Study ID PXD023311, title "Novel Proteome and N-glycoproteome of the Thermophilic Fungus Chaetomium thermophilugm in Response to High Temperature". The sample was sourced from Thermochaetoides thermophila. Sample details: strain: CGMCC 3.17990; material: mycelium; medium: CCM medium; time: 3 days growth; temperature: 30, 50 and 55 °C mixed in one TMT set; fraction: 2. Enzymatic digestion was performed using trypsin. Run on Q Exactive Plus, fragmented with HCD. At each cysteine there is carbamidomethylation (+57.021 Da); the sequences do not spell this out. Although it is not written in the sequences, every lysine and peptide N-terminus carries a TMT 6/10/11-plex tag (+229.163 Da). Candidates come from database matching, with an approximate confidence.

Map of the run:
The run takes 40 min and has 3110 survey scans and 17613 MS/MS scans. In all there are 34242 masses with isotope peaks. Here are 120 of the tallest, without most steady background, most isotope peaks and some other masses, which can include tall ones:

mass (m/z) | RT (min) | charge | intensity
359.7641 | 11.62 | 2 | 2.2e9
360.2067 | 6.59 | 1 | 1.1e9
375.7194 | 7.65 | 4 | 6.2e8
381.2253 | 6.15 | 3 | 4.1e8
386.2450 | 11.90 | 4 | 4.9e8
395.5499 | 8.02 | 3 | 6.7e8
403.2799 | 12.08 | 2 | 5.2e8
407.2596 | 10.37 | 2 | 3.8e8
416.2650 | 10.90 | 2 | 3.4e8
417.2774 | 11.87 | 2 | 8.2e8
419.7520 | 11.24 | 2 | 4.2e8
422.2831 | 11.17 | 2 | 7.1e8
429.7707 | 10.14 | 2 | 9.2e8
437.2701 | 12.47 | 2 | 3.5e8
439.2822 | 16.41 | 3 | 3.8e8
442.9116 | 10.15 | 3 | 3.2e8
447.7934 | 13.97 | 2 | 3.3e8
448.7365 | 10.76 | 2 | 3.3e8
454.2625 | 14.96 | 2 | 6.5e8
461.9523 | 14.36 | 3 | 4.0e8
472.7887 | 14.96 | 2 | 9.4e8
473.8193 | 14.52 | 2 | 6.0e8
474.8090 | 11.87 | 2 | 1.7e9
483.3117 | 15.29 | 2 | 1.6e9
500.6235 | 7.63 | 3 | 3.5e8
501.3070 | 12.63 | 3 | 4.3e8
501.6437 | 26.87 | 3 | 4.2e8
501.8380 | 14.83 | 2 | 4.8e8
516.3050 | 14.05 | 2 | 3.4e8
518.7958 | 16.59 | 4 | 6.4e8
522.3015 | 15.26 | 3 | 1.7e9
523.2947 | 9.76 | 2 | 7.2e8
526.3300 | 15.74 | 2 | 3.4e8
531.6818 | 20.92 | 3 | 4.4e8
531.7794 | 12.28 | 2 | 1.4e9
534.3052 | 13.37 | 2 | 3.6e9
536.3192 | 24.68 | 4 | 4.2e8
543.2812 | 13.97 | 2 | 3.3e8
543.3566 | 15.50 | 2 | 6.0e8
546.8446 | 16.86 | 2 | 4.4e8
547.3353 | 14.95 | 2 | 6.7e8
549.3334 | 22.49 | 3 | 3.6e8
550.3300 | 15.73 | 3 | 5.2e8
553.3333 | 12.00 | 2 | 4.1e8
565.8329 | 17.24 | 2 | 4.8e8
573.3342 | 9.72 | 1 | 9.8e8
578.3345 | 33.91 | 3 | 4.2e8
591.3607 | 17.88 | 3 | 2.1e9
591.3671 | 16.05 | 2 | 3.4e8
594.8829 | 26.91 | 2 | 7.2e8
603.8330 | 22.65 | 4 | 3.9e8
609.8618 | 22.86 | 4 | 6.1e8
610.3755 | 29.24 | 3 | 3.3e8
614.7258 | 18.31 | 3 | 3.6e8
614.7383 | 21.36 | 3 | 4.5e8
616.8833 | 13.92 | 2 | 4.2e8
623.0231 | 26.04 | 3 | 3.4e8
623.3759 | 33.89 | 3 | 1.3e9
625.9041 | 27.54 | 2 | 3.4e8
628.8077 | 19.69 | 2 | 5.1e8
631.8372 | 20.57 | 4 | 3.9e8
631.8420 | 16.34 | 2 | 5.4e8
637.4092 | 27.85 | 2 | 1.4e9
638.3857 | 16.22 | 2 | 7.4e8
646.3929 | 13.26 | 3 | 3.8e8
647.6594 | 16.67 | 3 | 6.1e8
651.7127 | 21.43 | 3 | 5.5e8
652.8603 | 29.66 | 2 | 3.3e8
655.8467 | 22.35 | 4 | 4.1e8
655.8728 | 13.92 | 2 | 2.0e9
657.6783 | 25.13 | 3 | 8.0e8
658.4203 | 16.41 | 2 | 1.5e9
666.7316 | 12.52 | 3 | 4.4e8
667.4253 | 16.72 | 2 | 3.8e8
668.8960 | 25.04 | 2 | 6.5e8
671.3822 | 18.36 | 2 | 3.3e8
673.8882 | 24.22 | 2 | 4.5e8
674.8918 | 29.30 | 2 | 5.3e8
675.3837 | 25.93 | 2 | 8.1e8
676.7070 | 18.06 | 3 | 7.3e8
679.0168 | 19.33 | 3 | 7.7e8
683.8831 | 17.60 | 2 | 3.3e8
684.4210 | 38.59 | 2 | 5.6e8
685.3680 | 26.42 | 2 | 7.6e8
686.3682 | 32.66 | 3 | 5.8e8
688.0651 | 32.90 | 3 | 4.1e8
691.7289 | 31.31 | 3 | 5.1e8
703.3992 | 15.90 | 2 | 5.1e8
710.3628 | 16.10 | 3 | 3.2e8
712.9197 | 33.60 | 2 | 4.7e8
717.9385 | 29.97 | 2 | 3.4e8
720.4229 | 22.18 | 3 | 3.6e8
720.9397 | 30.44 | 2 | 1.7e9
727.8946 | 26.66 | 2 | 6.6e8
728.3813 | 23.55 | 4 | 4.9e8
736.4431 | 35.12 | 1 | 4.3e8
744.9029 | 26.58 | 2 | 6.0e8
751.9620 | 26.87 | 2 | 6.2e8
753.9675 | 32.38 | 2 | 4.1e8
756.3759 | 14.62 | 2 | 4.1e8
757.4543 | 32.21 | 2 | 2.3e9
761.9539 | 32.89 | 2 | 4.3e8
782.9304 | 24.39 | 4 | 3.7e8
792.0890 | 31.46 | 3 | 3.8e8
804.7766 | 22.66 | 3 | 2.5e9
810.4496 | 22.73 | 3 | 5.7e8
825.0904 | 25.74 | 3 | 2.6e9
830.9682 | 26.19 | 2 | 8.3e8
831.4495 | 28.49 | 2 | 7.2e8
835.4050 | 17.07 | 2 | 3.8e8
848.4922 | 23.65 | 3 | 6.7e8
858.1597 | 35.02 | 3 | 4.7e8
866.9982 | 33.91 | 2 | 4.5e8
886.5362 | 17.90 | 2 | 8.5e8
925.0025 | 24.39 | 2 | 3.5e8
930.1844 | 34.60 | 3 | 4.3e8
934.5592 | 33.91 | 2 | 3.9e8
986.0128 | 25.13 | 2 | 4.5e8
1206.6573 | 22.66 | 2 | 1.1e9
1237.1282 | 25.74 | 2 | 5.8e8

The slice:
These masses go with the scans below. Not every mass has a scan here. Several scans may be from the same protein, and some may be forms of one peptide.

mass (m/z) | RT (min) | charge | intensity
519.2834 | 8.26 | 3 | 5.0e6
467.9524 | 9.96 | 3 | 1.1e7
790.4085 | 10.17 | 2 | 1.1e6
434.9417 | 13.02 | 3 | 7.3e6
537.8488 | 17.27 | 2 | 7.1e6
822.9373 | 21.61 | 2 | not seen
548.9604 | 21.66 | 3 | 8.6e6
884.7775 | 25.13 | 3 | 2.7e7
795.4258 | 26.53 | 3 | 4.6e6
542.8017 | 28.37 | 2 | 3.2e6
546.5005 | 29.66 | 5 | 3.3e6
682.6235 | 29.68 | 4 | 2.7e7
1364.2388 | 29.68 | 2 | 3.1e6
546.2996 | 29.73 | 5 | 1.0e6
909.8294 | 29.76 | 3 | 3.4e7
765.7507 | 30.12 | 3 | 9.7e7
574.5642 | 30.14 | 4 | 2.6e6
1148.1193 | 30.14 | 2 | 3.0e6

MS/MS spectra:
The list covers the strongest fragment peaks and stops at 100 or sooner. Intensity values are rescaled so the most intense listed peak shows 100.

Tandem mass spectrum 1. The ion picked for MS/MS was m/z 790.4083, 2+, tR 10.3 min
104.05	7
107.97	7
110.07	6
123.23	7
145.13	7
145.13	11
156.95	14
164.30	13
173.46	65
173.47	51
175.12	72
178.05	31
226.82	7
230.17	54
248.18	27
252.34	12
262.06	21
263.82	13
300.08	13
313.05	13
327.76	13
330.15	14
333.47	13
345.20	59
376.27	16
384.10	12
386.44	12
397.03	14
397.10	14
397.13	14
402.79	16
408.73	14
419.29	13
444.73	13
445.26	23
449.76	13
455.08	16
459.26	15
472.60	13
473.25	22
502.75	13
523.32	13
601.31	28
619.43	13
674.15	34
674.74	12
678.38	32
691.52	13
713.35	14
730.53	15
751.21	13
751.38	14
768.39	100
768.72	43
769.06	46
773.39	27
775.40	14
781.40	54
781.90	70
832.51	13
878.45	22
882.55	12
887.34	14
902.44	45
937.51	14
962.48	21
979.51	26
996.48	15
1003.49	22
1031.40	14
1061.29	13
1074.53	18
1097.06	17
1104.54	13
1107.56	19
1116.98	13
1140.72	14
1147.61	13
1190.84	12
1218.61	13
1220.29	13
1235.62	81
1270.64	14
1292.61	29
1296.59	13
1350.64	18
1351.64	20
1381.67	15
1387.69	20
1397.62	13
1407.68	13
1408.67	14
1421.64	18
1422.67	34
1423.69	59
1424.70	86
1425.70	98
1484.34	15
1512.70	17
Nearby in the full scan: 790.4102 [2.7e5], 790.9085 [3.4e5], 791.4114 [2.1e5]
Peptide: DQQTAETTTSLR
How sure: almost certain, 99%
From: 60S ribosomal protein L13 (CTHT_0045000, G0S992, Chaetomium thermophilum)
Annotated peaks: 1235.62 -> y11, 175.12 -> y1, 781.90 -> p-NH3^2+, 345.20 -> b1, 230.17 -> tag ion, 781.40 -> p-H2O^2+, 902.44 -> b6, 678.38 -> y6, 1292.61 -> b10, 601.31 -> b3, 773.39 -> b5, 979.51 -> y9, 445.26 -> a2, 473.25 -> b2, 1003.49 -> b7, 878.45 -> y8, 962.48 -> y9-NH3, 1387.69 -> b11-H2O, 1107.56 -> y10, 459.26 -> y4-NH3, 1104.54 -> b8

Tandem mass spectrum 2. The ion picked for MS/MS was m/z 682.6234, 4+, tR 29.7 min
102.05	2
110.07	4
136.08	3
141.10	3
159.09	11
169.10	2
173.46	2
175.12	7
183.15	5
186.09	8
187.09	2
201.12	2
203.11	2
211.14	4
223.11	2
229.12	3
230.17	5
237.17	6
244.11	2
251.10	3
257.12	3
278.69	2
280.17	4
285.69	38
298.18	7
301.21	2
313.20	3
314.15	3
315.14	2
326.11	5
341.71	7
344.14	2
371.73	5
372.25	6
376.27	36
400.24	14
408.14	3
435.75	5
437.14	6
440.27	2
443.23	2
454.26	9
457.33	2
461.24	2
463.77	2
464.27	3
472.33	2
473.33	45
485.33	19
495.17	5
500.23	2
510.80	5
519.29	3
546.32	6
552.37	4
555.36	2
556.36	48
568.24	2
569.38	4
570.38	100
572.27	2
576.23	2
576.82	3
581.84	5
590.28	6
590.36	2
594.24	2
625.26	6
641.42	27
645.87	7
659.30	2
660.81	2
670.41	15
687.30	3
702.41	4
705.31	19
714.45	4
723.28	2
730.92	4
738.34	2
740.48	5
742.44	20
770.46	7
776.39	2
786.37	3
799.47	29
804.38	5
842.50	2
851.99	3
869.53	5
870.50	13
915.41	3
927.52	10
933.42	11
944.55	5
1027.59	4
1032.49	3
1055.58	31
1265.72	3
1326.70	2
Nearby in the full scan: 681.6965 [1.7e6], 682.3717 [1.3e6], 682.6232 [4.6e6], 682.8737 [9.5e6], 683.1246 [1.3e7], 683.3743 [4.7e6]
Peptide: AAIAWGAGQPLSYEDVEVAPPK
How sure: almost certain, 99%
From: S-(hydroxymethyl)glutathione dehydrogenase (CTHT_0052630, G0SDQ6, Chaetomium thermophilum)
Annotated peaks: 570.38 -> y3, 556.36 -> b4, 473.33 -> y2, 285.69 -> y3^2+, 376.27 -> y1, 1055.58 -> b9, 799.47 -> b6, 641.42 -> y4, 742.44 -> b5, 705.31 -> int. PLSYED, 485.33 -> b3, 870.50 -> b7, 159.09 -> imm W, 927.52 -> b8, 186.09 -> int. GQ, 298.18 -> int. PLS, 590.28 -> int. PLSYE, 372.25 -> b2, 237.17 -> y2^2+, 230.17 -> tag ion, 869.53 -> y6, 740.48 -> y5, 183.15 -> int. PL-CO, 495.17 -> int. SYED, 280.17 -> int. PLS-H2O, 714.45 -> a5, 552.37 -> y3-H2O, 211.14 -> int. PL, 1027.59 -> a9, 314.15 -> int. GAGQ, 408.14 -> int. YED, 229.12 -> int. VE, 251.10 -> int. SY, 257.12 -> int. AGQ, 141.10 -> int. AP-CO, 1265.72 -> b11, 136.08 -> imm Y, 169.10 -> int. AP, 344.14 -> int. EDV, 102.05 -> imm E, 223.11 -> int. SY-CO, 457.33 -> a3, 315.14 -> int. AWG, 301.21 -> b1, 201.12 -> int. LS, 461.24 -> int. PLSY, 842.50 -> a7, 244.11 -> int. WG

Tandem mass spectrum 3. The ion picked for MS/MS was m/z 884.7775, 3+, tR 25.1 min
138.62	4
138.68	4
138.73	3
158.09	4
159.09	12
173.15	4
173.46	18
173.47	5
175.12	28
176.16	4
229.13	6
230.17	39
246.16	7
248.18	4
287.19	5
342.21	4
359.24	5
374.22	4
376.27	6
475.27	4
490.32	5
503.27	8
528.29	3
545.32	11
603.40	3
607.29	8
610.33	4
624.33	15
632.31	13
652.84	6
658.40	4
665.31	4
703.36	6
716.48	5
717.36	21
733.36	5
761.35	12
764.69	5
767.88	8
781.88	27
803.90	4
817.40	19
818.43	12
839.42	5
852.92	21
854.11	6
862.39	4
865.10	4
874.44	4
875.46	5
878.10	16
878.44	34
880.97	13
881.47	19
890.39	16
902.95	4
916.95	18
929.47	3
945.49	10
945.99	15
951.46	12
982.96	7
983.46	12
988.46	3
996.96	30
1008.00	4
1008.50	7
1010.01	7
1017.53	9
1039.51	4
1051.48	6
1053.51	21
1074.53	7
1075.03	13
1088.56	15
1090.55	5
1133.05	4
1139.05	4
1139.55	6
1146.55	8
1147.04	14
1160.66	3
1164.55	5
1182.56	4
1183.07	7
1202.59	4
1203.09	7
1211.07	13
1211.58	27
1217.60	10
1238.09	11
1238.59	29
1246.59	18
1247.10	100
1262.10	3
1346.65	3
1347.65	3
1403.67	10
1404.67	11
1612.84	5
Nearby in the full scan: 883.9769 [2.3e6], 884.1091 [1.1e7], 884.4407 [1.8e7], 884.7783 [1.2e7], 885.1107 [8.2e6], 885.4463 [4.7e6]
Peptide: GSEEEEKGEEAAQCIWLAR at M+2
How sure: almost certain, 99%
From: Putative very-long-chain protein (CTHT_0040520, G0SA02, Chaetomium thermophilum)
Annotated peaks: 230.17 -> tag ion, 878.44 -> p-NH3^3+, 996.96 -> b14^2+, 175.12 -> y1, 781.88 -> b10^2+, 852.92 -> b12^2+, 717.36 -> b9^2+, 1053.51 -> b15^2+, 881.47 -> y13^2+ iso1, 817.40 -> b11^2+, 916.95 -> b13^2+, 878.10 -> p-H2O^3+, 890.39 -> b6, 1088.56 -> y9, 624.33 -> b7^2+, 945.99 -> y14^2+ iso1, 1147.04 -> b16^2+ iso1, 1075.03 -> y16^2+ iso1, 880.97 -> y13^2+, 632.31 -> b4, 159.09 -> imm W, 818.43 -> y6, 761.35 -> b5, 1404.67 -> y12 iso1, 545.32 -> y4, 1217.60 -> y10, 1403.67 -> y12, 945.49 -> y14^2+, 1017.53 -> y8, 503.27 -> b3, 1146.55 -> b16^2+, 1203.09 -> b17^2+, 1183.07 -> y18^2+ iso1, 1074.53 -> y16^2+, 246.16 -> y2, 1010.01 -> y15^2+, 1139.55 -> y17^2+ iso1, 229.13 -> y2-NH3, 652.84 -> b8^2+, 287.19 -> b1, 733.36 -> a5, 359.24 -> y3, 374.22 -> b2, 862.39 -> a6, 658.40 -> y5, 665.31 -> y11-NH3^2+, 342.21 -> y3-NH3, 1182.56 -> y18^2+, 158.09 -> y1-NH3, 1139.05 -> y17^2+, 475.27 -> a3, 528.29 -> y4-NH3, 929.47 -> y7-NH3, 1347.65 -> y11 iso1, 1346.65 -> y11

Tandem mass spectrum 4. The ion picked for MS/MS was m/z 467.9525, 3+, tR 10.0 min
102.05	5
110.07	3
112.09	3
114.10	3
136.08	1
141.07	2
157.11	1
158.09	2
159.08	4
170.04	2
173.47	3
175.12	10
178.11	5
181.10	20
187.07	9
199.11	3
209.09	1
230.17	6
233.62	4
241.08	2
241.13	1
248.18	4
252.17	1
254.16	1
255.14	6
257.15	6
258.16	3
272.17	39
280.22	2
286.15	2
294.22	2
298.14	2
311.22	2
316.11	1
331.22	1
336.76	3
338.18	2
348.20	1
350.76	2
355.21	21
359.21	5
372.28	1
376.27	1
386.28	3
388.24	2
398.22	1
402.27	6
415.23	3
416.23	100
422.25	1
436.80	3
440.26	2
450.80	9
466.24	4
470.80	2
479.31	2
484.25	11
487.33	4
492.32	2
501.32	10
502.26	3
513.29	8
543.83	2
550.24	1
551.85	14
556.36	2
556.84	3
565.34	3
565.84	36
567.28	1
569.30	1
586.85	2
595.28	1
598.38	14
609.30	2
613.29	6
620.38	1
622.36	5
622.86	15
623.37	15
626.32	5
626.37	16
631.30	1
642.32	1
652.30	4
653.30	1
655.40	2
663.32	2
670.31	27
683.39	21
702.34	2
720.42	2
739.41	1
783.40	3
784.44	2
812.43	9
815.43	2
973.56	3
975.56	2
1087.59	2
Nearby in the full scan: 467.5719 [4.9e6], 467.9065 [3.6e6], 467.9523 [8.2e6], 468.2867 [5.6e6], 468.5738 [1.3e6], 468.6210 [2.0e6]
Peptide: KLAETEPR
How sure: almost certain, 99%
From: Vacuolar protein 8 (CTHT_0028960, G0S7V6, Chaetomium thermophilum)
Annotated peaks: 272.17 -> y2, 565.84 -> b6^2+, 484.25 -> y4-H2O, 501.32 -> b5^2+, 175.12 -> y1, 450.80 -> b4^2+, 230.17 -> tag ion, 255.14 -> y2-NH3, 613.29 -> y5-H2O, 102.05 -> imm E, 386.28 -> b3^2+, 112.09 -> imm R-NH3, 502.26 -> y4, 556.84 -> b6-H2O^2+, 492.32 -> b5-H2O^2+, 294.22 -> b1^2+, 702.34 -> y6, 815.43 -> y7, 350.76 -> b2^2+, 158.09 -> y1-NH3, 157.11 -> y1-H2O, 631.30 -> y5, 254.16 -> y2-H2O

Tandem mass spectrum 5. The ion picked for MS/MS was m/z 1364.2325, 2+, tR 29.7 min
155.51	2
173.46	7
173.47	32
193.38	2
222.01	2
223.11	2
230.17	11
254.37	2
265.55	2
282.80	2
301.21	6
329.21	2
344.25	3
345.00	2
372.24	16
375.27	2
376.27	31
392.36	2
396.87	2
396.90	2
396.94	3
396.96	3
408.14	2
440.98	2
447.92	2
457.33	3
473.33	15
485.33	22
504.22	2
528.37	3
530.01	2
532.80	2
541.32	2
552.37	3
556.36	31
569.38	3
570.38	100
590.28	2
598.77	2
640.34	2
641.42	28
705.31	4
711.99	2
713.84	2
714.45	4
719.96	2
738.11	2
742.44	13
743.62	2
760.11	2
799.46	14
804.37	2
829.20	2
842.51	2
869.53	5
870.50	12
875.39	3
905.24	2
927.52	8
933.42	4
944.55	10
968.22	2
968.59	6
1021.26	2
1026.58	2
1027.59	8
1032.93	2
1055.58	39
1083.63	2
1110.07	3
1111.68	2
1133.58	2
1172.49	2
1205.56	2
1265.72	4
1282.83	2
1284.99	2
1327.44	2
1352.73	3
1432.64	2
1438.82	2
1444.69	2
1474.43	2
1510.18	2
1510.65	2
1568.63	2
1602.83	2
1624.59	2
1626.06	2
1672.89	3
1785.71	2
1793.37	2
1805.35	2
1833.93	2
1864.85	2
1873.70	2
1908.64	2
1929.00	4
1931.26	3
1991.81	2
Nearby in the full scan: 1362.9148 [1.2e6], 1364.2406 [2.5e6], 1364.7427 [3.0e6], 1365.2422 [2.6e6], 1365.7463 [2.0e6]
The same neutral mass as scan 2, in a different charge state and at about the same time. The peaks in common include that scan's b8, b9, b11, y1, y2, y3, y4 and y6.
Peptide: AAIAWGAGQPLSYEDVEVAPPK
How sure: almost certain, 99%
From: S-(hydroxymethyl)glutathione dehydrogenase (CTHT_0052630, G0SDQ6, Chaetomium thermophilum)
Annotated peaks: 570.38 -> y3, 1055.58 -> b9, 556.36 -> b4, 376.27 -> y1, 641.42 -> y4, 485.33 -> b3, 372.24 -> b2, 473.33 -> y2, 799.46 -> b6, 742.44 -> b5, 870.50 -> b7, 230.17 -> tag ion, 927.52 -> b8, 1027.59 -> a9, 301.21 -> b1, 968.59 -> y7, 869.53 -> y6, 714.45 -> a5, 1265.72 -> b11, 705.31 -> int. PLSYED, 1929.00 -> y16, 344.25 -> a2, 457.33 -> a3, 552.37 -> y3-H2O, 1672.89 -> y13, 528.37 -> a4, 1083.63 -> y8, 590.28 -> int. PLSYE, 408.14 -> int. YED

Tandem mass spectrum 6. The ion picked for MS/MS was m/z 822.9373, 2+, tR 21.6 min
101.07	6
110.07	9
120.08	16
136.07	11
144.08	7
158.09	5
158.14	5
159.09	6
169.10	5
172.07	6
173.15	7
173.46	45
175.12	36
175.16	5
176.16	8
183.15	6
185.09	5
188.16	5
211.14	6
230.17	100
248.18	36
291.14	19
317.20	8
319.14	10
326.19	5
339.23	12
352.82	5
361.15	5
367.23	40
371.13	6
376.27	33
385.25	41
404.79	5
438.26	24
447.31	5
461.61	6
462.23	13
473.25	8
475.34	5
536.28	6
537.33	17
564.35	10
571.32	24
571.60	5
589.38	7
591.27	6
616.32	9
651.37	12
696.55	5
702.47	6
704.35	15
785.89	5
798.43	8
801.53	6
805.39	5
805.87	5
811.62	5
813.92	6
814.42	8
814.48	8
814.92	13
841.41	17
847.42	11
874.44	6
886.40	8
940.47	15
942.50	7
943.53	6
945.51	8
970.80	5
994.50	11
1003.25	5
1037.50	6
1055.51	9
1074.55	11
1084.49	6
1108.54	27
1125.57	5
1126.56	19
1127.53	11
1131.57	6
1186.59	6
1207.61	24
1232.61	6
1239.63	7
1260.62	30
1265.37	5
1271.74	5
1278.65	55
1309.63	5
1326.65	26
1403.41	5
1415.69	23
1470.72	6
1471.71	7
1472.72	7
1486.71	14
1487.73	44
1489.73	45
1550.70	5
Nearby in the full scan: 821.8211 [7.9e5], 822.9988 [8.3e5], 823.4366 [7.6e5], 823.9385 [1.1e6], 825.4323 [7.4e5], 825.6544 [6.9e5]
Peptide: HAVNFFEGEPLR
How sure: almost certain, 99%
From: Vacuolar protein 8 (CTHT_0028960, G0S7V6, Chaetomium thermophilum)
Annotated peaks: 230.17 -> tag ion, 1278.65 -> y11, 385.25 -> y3, 367.23 -> b1, 175.12 -> y1, 1260.62 -> b9, 1108.54 -> y9, 438.26 -> b2, 571.32 -> y5, 1207.61 -> y10, 537.33 -> b3, 120.08 -> imm F, 814.92 -> p-NH3^2+ iso1, 339.23 -> a1, 651.37 -> b4, 847.42 -> y7, 1074.55 -> b7, 994.50 -> y8, 110.07 -> imm H, 945.51 -> b6, 798.43 -> b5, 814.42 -> p-NH3^2+, 473.25 -> b6^2+, 1232.61 -> a9, 1131.57 -> b8, 813.92 -> p-H2O^2+, 158.09 -> y1-NH3

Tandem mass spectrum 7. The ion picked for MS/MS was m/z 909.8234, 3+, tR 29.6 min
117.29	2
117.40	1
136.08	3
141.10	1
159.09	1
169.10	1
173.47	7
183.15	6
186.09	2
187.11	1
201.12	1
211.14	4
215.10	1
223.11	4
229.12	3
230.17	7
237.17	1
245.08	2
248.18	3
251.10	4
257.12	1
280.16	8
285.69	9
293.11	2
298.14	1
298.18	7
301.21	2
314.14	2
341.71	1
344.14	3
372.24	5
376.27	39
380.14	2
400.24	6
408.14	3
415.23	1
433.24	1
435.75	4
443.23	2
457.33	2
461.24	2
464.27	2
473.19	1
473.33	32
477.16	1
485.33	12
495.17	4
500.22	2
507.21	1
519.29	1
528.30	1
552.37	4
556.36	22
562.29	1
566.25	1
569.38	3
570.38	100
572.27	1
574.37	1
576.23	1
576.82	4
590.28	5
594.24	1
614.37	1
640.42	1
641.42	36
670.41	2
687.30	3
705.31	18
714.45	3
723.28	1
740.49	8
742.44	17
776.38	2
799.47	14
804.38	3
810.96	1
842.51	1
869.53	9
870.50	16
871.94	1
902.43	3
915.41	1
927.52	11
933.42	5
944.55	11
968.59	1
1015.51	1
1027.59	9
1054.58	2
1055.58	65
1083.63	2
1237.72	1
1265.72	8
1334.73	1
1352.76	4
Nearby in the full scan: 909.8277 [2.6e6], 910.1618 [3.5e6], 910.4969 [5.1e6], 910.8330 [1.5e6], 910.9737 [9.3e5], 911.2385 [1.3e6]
The same neutral mass as scan 5, at another charge and at about the same time. The peaks in common include scan 5's b11, y1, y2, y3, y4, y6, y7 and y8.
Peptide: AAIAWGAGQPLSYEDVEVAPPK
How sure: highly likely, 90%
From: S-(hydroxymethyl)glutathione dehydrogenase (CTHT_0052630, G0SDQ6, Chaetomium thermophilum)
Annotated peaks: 570.38 -> y3, 1055.58 -> b9, 376.27 -> y1, 641.42 -> y4, 473.33 -> y2, 556.36 -> b4, 705.31 -> int. PLSYED, 742.44 -> b5, 870.50 -> b7, 799.47 -> b6, 485.33 -> b3, 927.52 -> b8, 1027.59 -> a9, 285.69 -> y3^2+, 869.53 -> y6, 740.49 -> y5, 280.16 -> int. PLS-H2O, 1265.72 -> b11, 230.17 -> tag ion, 298.18 -> int. PLS, 183.15 -> int. PL-CO, 372.24 -> b2, 590.28 -> int. PLSYE, 495.17 -> int. SYED, 552.37 -> y3-H2O, 211.14 -> int. PL, 1352.76 -> b12, 223.11 -> int. SY-CO, 251.10 -> int. SY, 408.14 -> int. YED, 229.12 -> int. VE, 136.08 -> imm Y, 714.45 -> a5, 344.14 -> int. EDV, 245.08 -> int. ED, 186.09 -> int. GQ, 314.14 -> int. GAGQ, 1083.63 -> y8, 301.21 -> b1, 457.33 -> a3, 380.14 -> int. SYE, 461.24 -> int. PLSY, 293.11 -> int. YE, 169.10 -> int. AP, 187.11 -> int. DV-CO, 473.19 -> int. EDVE, 237.17 -> y2^2+, 257.12 -> int. AGQ, 842.51 -> a7, 215.10 -> int. DV, 507.21 -> int. YEDV, 1334.73 -> b12-H2O, 201.12 -> int. LS, 159.09 -> imm W, 141.10 -> int. AP-CO, 968.59 -> y7, 1237.72 -> a11

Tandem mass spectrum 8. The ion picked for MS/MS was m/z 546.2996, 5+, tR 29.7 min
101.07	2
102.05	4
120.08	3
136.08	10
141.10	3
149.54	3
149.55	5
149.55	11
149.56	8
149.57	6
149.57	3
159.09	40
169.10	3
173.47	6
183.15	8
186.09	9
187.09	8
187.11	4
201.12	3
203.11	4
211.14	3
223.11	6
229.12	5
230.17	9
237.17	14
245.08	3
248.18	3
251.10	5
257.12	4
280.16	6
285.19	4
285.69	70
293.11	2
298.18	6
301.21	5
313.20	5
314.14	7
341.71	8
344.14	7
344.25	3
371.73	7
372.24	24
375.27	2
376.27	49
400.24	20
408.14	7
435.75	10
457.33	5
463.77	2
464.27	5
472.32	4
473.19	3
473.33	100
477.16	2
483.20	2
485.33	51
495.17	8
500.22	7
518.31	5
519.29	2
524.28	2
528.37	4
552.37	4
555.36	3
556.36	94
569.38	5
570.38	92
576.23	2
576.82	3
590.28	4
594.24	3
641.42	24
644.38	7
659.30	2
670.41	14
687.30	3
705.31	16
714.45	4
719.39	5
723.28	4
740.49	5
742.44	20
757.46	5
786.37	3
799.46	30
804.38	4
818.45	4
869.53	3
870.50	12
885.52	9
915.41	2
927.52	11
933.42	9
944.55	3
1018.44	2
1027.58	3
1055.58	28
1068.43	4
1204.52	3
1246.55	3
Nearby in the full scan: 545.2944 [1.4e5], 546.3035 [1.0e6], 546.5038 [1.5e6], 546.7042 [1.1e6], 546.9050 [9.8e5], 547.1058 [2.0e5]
Same neutral mass as scan 2, in a different charge state and at about the same time. The peaks in common include scan 2's y1, y2, y2^2+, y3, y3^2+, y4, y5 and y6.
Peptide: AAIAWGAGQPLSYEDVEVAPPK
How sure: almost certain, 99%
From: S-(hydroxymethyl)glutathione dehydrogenase (CTHT_0052630, G0SDQ6, Chaetomium thermophilum)
Annotated peaks: 473.33 -> y2, 556.36 -> b4, 570.38 -> y3, 285.69 -> y3^2+, 485.33 -> b3, 376.27 -> y1, 159.09 -> imm W, 799.46 -> b6, 1055.58 -> b9, 372.24 -> b2, 641.42 -> y4, 742.44 -> b5, 705.31 -> int. PLSYED, 237.17 -> y2^2+, 870.50 -> b7, 927.52 -> b8, 136.08 -> imm Y, 186.09 -> int. GQ, 230.17 -> tag ion, 183.15 -> int. PL-CO, 495.17 -> int. SYED, 344.14 -> int. EDV, 314.14 -> int. GAGQ, 408.14 -> int. YED, 298.18 -> int. PLS, 280.16 -> int. PLS-H2O, 223.11 -> int. SY-CO, 457.33 -> a3, 229.12 -> int. VE, 301.21 -> b1, 251.10 -> int. SY, 740.49 -> y5, 590.28 -> int. PLSYE, 102.05 -> imm E, 552.37 -> y3-H2O, 714.45 -> a5, 257.12 -> int. AGQ, 528.37 -> a4, 1027.58 -> a9, 141.10 -> int. AP-CO, 344.25 -> a2, 211.14 -> int. PL, 169.10 -> int. AP, 473.19 -> int. EDVE, 869.53 -> y6, 201.12 -> int. LS, 245.08 -> int. ED, 101.07 -> imm Q, 293.11 -> int. YE

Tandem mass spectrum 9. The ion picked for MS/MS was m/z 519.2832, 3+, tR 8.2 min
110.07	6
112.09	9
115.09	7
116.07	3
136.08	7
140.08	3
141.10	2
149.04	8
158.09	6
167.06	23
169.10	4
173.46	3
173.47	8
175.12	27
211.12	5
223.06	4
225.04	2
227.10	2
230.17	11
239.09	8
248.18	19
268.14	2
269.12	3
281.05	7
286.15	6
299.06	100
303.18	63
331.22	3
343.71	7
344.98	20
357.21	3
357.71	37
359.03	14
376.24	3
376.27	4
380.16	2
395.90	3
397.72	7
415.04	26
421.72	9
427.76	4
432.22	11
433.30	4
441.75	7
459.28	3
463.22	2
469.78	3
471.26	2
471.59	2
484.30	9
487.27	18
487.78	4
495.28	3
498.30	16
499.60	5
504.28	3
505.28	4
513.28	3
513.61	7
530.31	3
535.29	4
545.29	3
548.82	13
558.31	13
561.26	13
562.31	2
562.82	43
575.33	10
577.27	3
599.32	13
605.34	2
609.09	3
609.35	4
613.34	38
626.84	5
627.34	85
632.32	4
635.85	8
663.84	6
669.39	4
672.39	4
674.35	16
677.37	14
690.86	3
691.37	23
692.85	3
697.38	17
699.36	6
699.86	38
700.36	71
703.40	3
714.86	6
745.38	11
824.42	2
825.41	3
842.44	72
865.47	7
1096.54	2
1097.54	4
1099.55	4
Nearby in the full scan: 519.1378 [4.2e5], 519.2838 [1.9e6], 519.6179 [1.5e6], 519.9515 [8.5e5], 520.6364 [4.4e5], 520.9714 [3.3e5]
Peptide: EQARPALEEQR
How sure: almost certain, 99%
From: Uncharacterized protein (CTHT_0031770, G0S4V1, Chaetomium thermophilum)
Annotated peaks: 627.34 -> b9^2+, 842.44 -> y7, 303.18 -> y2, 562.82 -> b8^2+, 357.71 -> b4^2+, 175.12 -> y1, 691.37 -> b10^2+, 487.27 -> b2, 697.38 -> b4-NH3, 498.30 -> b7^2+, 674.35 -> y5, 561.26 -> y4, 599.32 -> y10^2+, 558.31 -> b3, 432.22 -> y3, 745.38 -> y6, 230.17 -> tag ion, 112.09 -> imm R-NH3, 421.72 -> y7^2+, 865.47 -> b6-NH3, 397.72 -> b5-NH3^2+, 441.75 -> b6^2+, 513.61 -> p-NH3^3+, 286.15 -> y2-NH3, 158.09 -> y1-NH3, 535.29 -> y9^2+, 169.10 -> int. PA, 825.41 -> y7-NH3, 530.31 -> a3, 331.22 -> a1, 459.28 -> a2, 513.28 -> p-H2O^3+, 824.42 -> y7-H2O, 141.10 -> int. PA-CO

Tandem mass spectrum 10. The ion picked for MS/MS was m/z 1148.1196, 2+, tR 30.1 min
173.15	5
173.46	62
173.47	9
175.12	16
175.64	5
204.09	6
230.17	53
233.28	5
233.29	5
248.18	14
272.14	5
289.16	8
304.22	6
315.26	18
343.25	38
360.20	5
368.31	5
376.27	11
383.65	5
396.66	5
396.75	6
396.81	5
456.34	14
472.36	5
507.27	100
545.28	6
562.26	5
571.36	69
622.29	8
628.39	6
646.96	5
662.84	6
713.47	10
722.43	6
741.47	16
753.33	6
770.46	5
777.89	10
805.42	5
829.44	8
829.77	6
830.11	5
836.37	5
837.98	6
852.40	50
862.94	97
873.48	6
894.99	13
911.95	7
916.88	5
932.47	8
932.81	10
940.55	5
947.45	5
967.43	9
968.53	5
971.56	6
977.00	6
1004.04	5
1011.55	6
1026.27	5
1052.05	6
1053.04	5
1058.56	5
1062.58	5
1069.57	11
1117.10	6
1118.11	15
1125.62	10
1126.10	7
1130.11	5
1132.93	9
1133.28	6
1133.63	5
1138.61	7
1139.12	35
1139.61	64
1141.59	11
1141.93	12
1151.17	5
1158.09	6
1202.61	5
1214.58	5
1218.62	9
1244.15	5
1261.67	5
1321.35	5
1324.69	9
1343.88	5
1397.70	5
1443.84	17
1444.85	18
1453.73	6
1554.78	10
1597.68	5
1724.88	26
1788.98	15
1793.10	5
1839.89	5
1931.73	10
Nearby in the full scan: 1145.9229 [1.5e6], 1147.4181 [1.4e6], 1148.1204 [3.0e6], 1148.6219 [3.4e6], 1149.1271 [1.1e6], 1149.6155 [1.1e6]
Peptide: IIDGITEKDVMDFANR
How sure: almost certain, 99%
From: mitochondrial processing peptidase (CTHT_0055060, G0SBW8, Chaetomium thermophilum)
Annotated peaks: 507.27 -> y4, 862.94 -> y13^2+, 571.36 -> b3, 1139.61 -> p-NH3^2+, 230.17 -> tag ion, 852.40 -> y7, 343.25 -> b1, 1139.12 -> p-H2O^2+, 1724.88 -> y13, 315.26 -> a1, 1444.85 -> b9 iso1, 1443.84 -> b9, 175.12 -> y1, 741.47 -> b5, 1788.98 -> b12, 456.34 -> b2, 894.99 -> b12^2+, 713.47 -> a5, 777.89 -> y11^2+, 1554.78 -> y11, 967.43 -> y8, 1324.69 -> y9, 289.16 -> y2, 622.29 -> y5, 911.95 -> y14-NH3^2+, 753.33 -> y6, 722.43 -> b9^2+, 628.39 -> b4, 662.84 -> y9^2+, 977.00 -> y15^2+, 1052.05 -> b15-H2O^2+, 1453.73 -> y10, 971.56 -> b7, 968.53 -> b13^2+, 1839.89 -> y14, 360.20 -> y3, 1004.04 -> b14^2+, 272.14 -> y2-NH3

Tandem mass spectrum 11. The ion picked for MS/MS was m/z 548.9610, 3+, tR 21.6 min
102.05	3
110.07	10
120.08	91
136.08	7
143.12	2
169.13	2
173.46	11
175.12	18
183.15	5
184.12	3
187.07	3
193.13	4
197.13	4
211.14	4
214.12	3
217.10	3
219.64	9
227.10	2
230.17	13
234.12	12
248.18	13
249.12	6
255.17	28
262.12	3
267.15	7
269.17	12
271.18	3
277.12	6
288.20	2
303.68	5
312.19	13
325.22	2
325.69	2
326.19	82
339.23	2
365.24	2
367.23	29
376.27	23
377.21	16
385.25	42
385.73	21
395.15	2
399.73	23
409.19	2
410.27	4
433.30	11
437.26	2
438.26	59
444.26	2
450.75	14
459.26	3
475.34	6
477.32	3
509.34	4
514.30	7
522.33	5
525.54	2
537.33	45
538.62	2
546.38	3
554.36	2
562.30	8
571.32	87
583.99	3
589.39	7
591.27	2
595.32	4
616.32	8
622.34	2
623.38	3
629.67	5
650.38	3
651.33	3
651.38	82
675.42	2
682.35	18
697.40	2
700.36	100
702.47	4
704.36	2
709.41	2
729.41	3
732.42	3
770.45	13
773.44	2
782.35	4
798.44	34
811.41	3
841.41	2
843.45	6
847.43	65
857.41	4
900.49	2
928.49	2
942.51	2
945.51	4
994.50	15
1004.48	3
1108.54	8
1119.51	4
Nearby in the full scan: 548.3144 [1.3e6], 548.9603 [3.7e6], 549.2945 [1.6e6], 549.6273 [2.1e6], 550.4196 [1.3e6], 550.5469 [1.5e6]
Same neutral mass as scan 6, at another charge and at about the same time. The peaks in common include that scan's b5, b6, y1, y3, y5, y7, y8 and y9.
Peptide: HAVNFFEGEPLR
How sure: almost certain, 99%
From: Vacuolar protein 8 (CTHT_0028960, G0S7V6, Chaetomium thermophilum)
Annotated peaks: 700.36 -> y6, 120.08 -> imm F, 571.32 -> y5, 651.38 -> b4, 326.19 -> b4^2+, 847.43 -> y7, 438.26 -> b2, 537.33 -> b3, 385.25 -> y3, 798.44 -> b5, 367.23 -> b1, 399.73 -> b5^2+, 682.35 -> y6-H2O, 175.12 -> y1, 994.50 -> y8, 770.45 -> a5, 230.17 -> tag ion, 234.12 -> int. NF-CO, 269.17 -> b3^2+, 110.07 -> imm H, 219.64 -> b2^2+, 1108.54 -> y9, 514.30 -> y4, 249.12 -> int. FE-CO, 277.12 -> int. FE, 183.15 -> int. PL-CO, 211.14 -> int. PL, 509.34 -> a3, 193.13 -> y3^2+, 410.27 -> a2, 945.51 -> b6, 187.07 -> int. EG, 262.12 -> int. NF, 623.38 -> a4, 214.12 -> int. VN, 184.12 -> b1^2+, 102.05 -> imm E, 271.18 -> y2-NH3, 928.49 -> b6-NH3, 288.20 -> y2, 409.19 -> int. NFF, 227.10 -> int. EP, 339.23 -> a1

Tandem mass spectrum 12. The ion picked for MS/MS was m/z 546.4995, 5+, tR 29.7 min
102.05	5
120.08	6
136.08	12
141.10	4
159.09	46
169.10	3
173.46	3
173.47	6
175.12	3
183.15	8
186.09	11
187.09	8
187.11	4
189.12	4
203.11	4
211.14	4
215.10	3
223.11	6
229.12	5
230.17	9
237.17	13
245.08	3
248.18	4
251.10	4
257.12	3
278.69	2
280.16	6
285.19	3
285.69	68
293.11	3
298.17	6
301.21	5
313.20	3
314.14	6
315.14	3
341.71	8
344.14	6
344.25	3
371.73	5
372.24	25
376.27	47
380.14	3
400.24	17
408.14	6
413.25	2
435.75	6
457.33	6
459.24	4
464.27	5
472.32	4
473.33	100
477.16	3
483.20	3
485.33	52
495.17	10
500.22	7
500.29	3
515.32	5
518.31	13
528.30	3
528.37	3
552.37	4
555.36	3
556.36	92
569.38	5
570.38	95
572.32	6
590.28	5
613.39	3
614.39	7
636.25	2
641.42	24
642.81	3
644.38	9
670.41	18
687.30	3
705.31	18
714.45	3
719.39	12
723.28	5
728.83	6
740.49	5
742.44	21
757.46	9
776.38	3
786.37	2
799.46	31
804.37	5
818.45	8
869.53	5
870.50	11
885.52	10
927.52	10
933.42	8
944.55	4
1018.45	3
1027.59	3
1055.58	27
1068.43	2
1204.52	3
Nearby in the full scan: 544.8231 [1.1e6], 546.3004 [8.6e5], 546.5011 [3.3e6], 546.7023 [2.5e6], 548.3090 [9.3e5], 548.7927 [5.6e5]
Peptide: AAIAWGAGQPLSYEDVEVAPPK at M+1
How sure: almost certain, 99%
From: S-(hydroxymethyl)glutathione dehydrogenase (CTHT_0052630, G0SDQ6, Chaetomium thermophilum)
Annotated peaks: 473.33 -> y2, 570.38 -> y3, 556.36 -> b4, 285.69 -> y3^2+, 485.33 -> b3, 376.27 -> y1, 159.09 -> imm W, 799.46 -> b6, 1055.58 -> b9, 372.24 -> b2, 641.42 -> y4, 742.44 -> b5, 705.31 -> int. PLSYED, 237.17 -> y2^2+, 136.08 -> imm Y, 870.50 -> b7, 186.09 -> int. GQ, 495.17 -> int. SYED, 927.52 -> b8, 230.17 -> tag ion, 183.15 -> int. PL-CO, 314.14 -> int. GAGQ, 298.17 -> int. PLS, 344.14 -> int. EDV, 408.14 -> int. YED, 280.16 -> int. PLS-H2O, 223.11 -> int. SY-CO, 457.33 -> a3, 102.05 -> imm E, 229.12 -> int. VE, 301.21 -> b1, 590.28 -> int. PLSYE, 869.53 -> y6, 740.49 -> y5, 251.10 -> int. SY, 211.14 -> int. PL, 141.10 -> int. AP-CO, 187.11 -> int. DV-CO, 552.37 -> y3-H2O, 293.11 -> int. YE, 245.08 -> int. ED, 169.10 -> int. AP, 257.12 -> int. AGQ, 215.10 -> int. DV, 714.45 -> a5, 344.25 -> a2, 380.14 -> int. SYE, 528.37 -> a4, 1027.59 -> a9, 315.14 -> int. AWG

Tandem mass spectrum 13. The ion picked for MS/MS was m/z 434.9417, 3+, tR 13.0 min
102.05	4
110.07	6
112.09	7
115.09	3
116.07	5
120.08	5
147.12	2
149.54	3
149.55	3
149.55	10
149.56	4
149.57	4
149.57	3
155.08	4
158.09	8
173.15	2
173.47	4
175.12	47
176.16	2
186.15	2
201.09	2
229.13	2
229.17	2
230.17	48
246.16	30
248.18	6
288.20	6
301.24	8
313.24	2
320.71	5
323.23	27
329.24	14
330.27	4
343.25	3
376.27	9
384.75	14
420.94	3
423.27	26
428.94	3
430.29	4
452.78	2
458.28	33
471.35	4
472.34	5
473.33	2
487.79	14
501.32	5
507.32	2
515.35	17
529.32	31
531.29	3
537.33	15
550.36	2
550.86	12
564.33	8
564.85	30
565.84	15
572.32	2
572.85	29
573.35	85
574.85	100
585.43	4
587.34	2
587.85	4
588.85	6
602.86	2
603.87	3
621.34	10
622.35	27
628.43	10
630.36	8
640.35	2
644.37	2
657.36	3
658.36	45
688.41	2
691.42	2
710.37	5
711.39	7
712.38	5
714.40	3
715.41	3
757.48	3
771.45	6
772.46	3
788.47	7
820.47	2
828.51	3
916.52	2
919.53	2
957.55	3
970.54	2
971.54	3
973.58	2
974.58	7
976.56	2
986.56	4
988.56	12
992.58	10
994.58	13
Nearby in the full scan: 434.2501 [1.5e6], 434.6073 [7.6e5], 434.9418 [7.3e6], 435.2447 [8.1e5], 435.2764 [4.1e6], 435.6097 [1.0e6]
Peptide: VEAELKR
How sure: almost certain, 99%
From: DNA replication licensing factor MCM5 (CTHT_0028550, G0S7R5, Chaetomium thermophilum)
Annotated peaks: 230.17 -> tag ion, 175.12 -> y1, 658.36 -> b4, 458.28 -> b2, 529.32 -> b3, 564.85 -> b6^2+, 323.23 -> y3^2+, 423.27 -> y5^2+, 515.35 -> y2-NH3, 487.79 -> y6^2+, 329.24 -> b1, 628.43 -> y3-NH3, 630.36 -> a4, 158.09 -> y1-NH3, 301.24 -> a1, 974.58 -> y6, 112.09 -> imm R-NH3, 771.45 -> b5, 501.32 -> a3, 102.05 -> imm E, 430.29 -> a2, 428.94 -> p-H2O^3+, 957.55 -> y6-NH3, 757.48 -> y4-NH3, 828.51 -> y5-NH3, 640.35 -> b4-H2O

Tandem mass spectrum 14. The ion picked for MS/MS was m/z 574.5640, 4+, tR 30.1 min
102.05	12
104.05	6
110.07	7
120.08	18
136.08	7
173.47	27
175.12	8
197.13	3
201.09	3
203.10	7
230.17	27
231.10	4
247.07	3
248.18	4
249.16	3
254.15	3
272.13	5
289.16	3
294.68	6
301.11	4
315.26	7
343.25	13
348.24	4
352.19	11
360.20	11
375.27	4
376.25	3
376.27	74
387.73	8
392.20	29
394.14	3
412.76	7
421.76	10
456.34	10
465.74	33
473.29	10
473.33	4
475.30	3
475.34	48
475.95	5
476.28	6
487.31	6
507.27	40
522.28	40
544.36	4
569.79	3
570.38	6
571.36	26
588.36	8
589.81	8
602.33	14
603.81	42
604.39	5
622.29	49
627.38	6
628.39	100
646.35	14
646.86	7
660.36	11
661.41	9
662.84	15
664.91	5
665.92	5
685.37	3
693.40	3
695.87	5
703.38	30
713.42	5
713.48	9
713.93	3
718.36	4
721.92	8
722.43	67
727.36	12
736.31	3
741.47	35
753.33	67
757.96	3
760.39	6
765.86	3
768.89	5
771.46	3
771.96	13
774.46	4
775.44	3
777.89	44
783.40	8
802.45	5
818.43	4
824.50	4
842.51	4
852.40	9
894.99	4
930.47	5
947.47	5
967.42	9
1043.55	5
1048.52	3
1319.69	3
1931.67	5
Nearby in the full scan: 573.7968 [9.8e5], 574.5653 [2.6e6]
Same neutral mass as scan 10, at another charge and at about the same time. Recurring here: scan 10's y3, y4, y5, y6, y7, y8, y9^2+ and y11^2+.
Peptide: IIDGITEKDVMDFANR
How sure: almost certain, 99%
From: mitochondrial processing peptidase (CTHT_0055060, G0SBW8, Chaetomium thermophilum)
Annotated peaks: 628.39 -> b4, 722.43 -> b9^2+, 753.33 -> y6, 622.29 -> y5, 777.89 -> y11^2+, 507.27 -> y4, 741.47 -> b5, 703.38 -> int. TEKD, 230.17 -> tag ion, 571.36 -> b3, 120.08 -> imm F, 662.84 -> y9^2+, 602.33 -> int. EKD, 343.25 -> b1, 771.96 -> b10^2+, 102.05 -> imm E, 727.36 -> y10^2+, 360.20 -> y3, 456.34 -> b2, 473.29 -> int. KD, 852.40 -> y7, 967.42 -> y8, 713.48 -> a5, 175.12 -> y1, 588.36 -> int. TEK, 315.26 -> a1, 203.10 -> int. TE-CO, 104.05 -> imm M, 487.31 -> int. EK, 272.13 -> y2-NH3, 768.89 -> y11-H2O^2+, 713.42 -> b9-H2O^2+, 664.91 -> b8^2+, 824.50 -> b6-H2O, 842.51 -> b6, 718.36 -> y10-H2O^2+, 894.99 -> b12^2+, 231.10 -> int. TE, 289.16 -> y2, 247.07 -> int. MD, 394.14 -> int. MDF, 736.31 -> y6-NH3

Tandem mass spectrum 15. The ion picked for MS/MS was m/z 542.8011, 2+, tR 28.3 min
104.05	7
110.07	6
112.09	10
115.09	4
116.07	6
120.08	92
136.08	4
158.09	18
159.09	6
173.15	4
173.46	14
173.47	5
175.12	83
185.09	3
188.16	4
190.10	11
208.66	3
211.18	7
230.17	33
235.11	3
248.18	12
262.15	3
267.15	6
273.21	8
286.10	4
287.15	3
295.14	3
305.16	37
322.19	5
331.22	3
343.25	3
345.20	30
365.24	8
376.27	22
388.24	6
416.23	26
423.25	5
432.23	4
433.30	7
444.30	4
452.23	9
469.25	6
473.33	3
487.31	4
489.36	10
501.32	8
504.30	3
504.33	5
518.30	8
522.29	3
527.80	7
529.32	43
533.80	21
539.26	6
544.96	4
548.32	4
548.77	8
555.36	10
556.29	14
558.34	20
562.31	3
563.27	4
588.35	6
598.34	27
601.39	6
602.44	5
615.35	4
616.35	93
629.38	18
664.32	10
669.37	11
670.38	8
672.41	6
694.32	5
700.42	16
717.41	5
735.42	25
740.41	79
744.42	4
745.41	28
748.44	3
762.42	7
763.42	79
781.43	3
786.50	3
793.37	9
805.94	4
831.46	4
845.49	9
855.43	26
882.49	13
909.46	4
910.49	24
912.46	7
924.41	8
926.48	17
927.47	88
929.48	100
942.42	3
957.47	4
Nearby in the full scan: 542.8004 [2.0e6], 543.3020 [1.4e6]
Peptide: DALSFFR
How sure: almost certain, 99%
From: C2H2-type domain-containing protein (CTHT_0039600, G0S4B7, Chaetomium thermophilum)
Annotated peaks: 616.35 -> b4, 120.08 -> imm F, 175.12 -> y1, 763.42 -> b5, 740.41 -> y6, 529.32 -> b3, 305.16 -> y2-NH3, 230.17 -> tag ion, 345.20 -> b1, 745.41 -> b5-H2O, 598.34 -> b4-H2O, 416.23 -> b2, 735.42 -> a5, 910.49 -> b6, 533.80 -> p-H2O^2+, 158.09 -> y1-NH3, 556.29 -> y4, 882.49 -> a6, 669.37 -> y5, 112.09 -> imm R-NH3, 452.23 -> y3-NH3, 501.32 -> a3, 469.25 -> y3, 267.15 -> int. FF-CO, 539.26 -> y4-NH3, 388.24 -> a2, 588.35 -> a4, 322.19 -> y2, 295.14 -> int. FF, 235.11 -> int. SF

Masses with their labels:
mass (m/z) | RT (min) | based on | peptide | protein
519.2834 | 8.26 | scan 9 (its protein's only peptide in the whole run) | EQARPALEEQR | Uncharacterized protein (G0S4V1) (rests on one peptide)
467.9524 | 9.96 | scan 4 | KLAETEPR | Vacuolar protein 8 (G0S7V6)
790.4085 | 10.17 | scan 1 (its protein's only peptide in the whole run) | DQQTAETTTSLR | 60S ribosomal protein L13 (G0S992) (rests on one peptide)
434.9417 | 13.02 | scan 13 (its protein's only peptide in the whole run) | VEAELKR | DNA replication licensing factor MCM5 (G0S7R5) (rests on one peptide)
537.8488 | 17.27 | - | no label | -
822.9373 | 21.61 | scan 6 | HAVNFFEGEPLR | Vacuolar protein 8 (G0S7V6)
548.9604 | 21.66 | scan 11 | HAVNFFEGEPLR | Vacuolar protein 8 (G0S7V6)
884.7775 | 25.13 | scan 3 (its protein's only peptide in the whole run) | GSEEEEKGEEAAQCIWLAR at M+2 | Putative very-long-chain protein (G0SA02) (rests on one peptide)
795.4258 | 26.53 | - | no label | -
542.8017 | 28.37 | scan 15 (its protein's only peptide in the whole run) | DALSFFR | C2H2-type domain-containing protein (G0S4B7) (rests on one peptide)
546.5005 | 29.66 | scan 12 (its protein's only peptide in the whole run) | AAIAWGAGQPLSYEDVEVAPPK at M+1 | S-(hydroxymethyl)glutathione dehydrogenase (G0SDQ6) (rests on one peptide)
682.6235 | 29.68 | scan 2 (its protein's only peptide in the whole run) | AAIAWGAGQPLSYEDVEVAPPK | S-(hydroxymethyl)glutathione dehydrogenase (G0SDQ6) (rests on one peptide)
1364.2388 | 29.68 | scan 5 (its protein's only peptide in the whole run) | AAIAWGAGQPLSYEDVEVAPPK | S-(hydroxymethyl)glutathione dehydrogenase (G0SDQ6) (rests on one peptide)
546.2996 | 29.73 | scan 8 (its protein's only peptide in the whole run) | AAIAWGAGQPLSYEDVEVAPPK | S-(hydroxymethyl)glutathione dehydrogenase (G0SDQ6) (rests on one peptide)
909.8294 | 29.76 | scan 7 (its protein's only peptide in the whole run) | AAIAWGAGQPLSYEDVEVAPPK | S-(hydroxymethyl)glutathione dehydrogenase (G0SDQ6) (rests on one peptide)
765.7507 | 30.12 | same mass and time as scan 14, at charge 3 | IIDGITEKDVMDFANR | mitochondrial processing peptidase (G0SBW8)
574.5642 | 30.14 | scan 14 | IIDGITEKDVMDFANR | mitochondrial processing peptidase (G0SBW8)
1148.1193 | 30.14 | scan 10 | IIDGITEKDVMDFANR | mitochondrial processing peptidase (G0SBW8)

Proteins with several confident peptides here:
- Scans 4, 6 and 11: 2 peptides of Vacuolar protein 8 (CTHT_0028960, G0S7V6, Chaetomium thermophilum). These scans cover residues 41-52 and 246-253 of its 554 residues.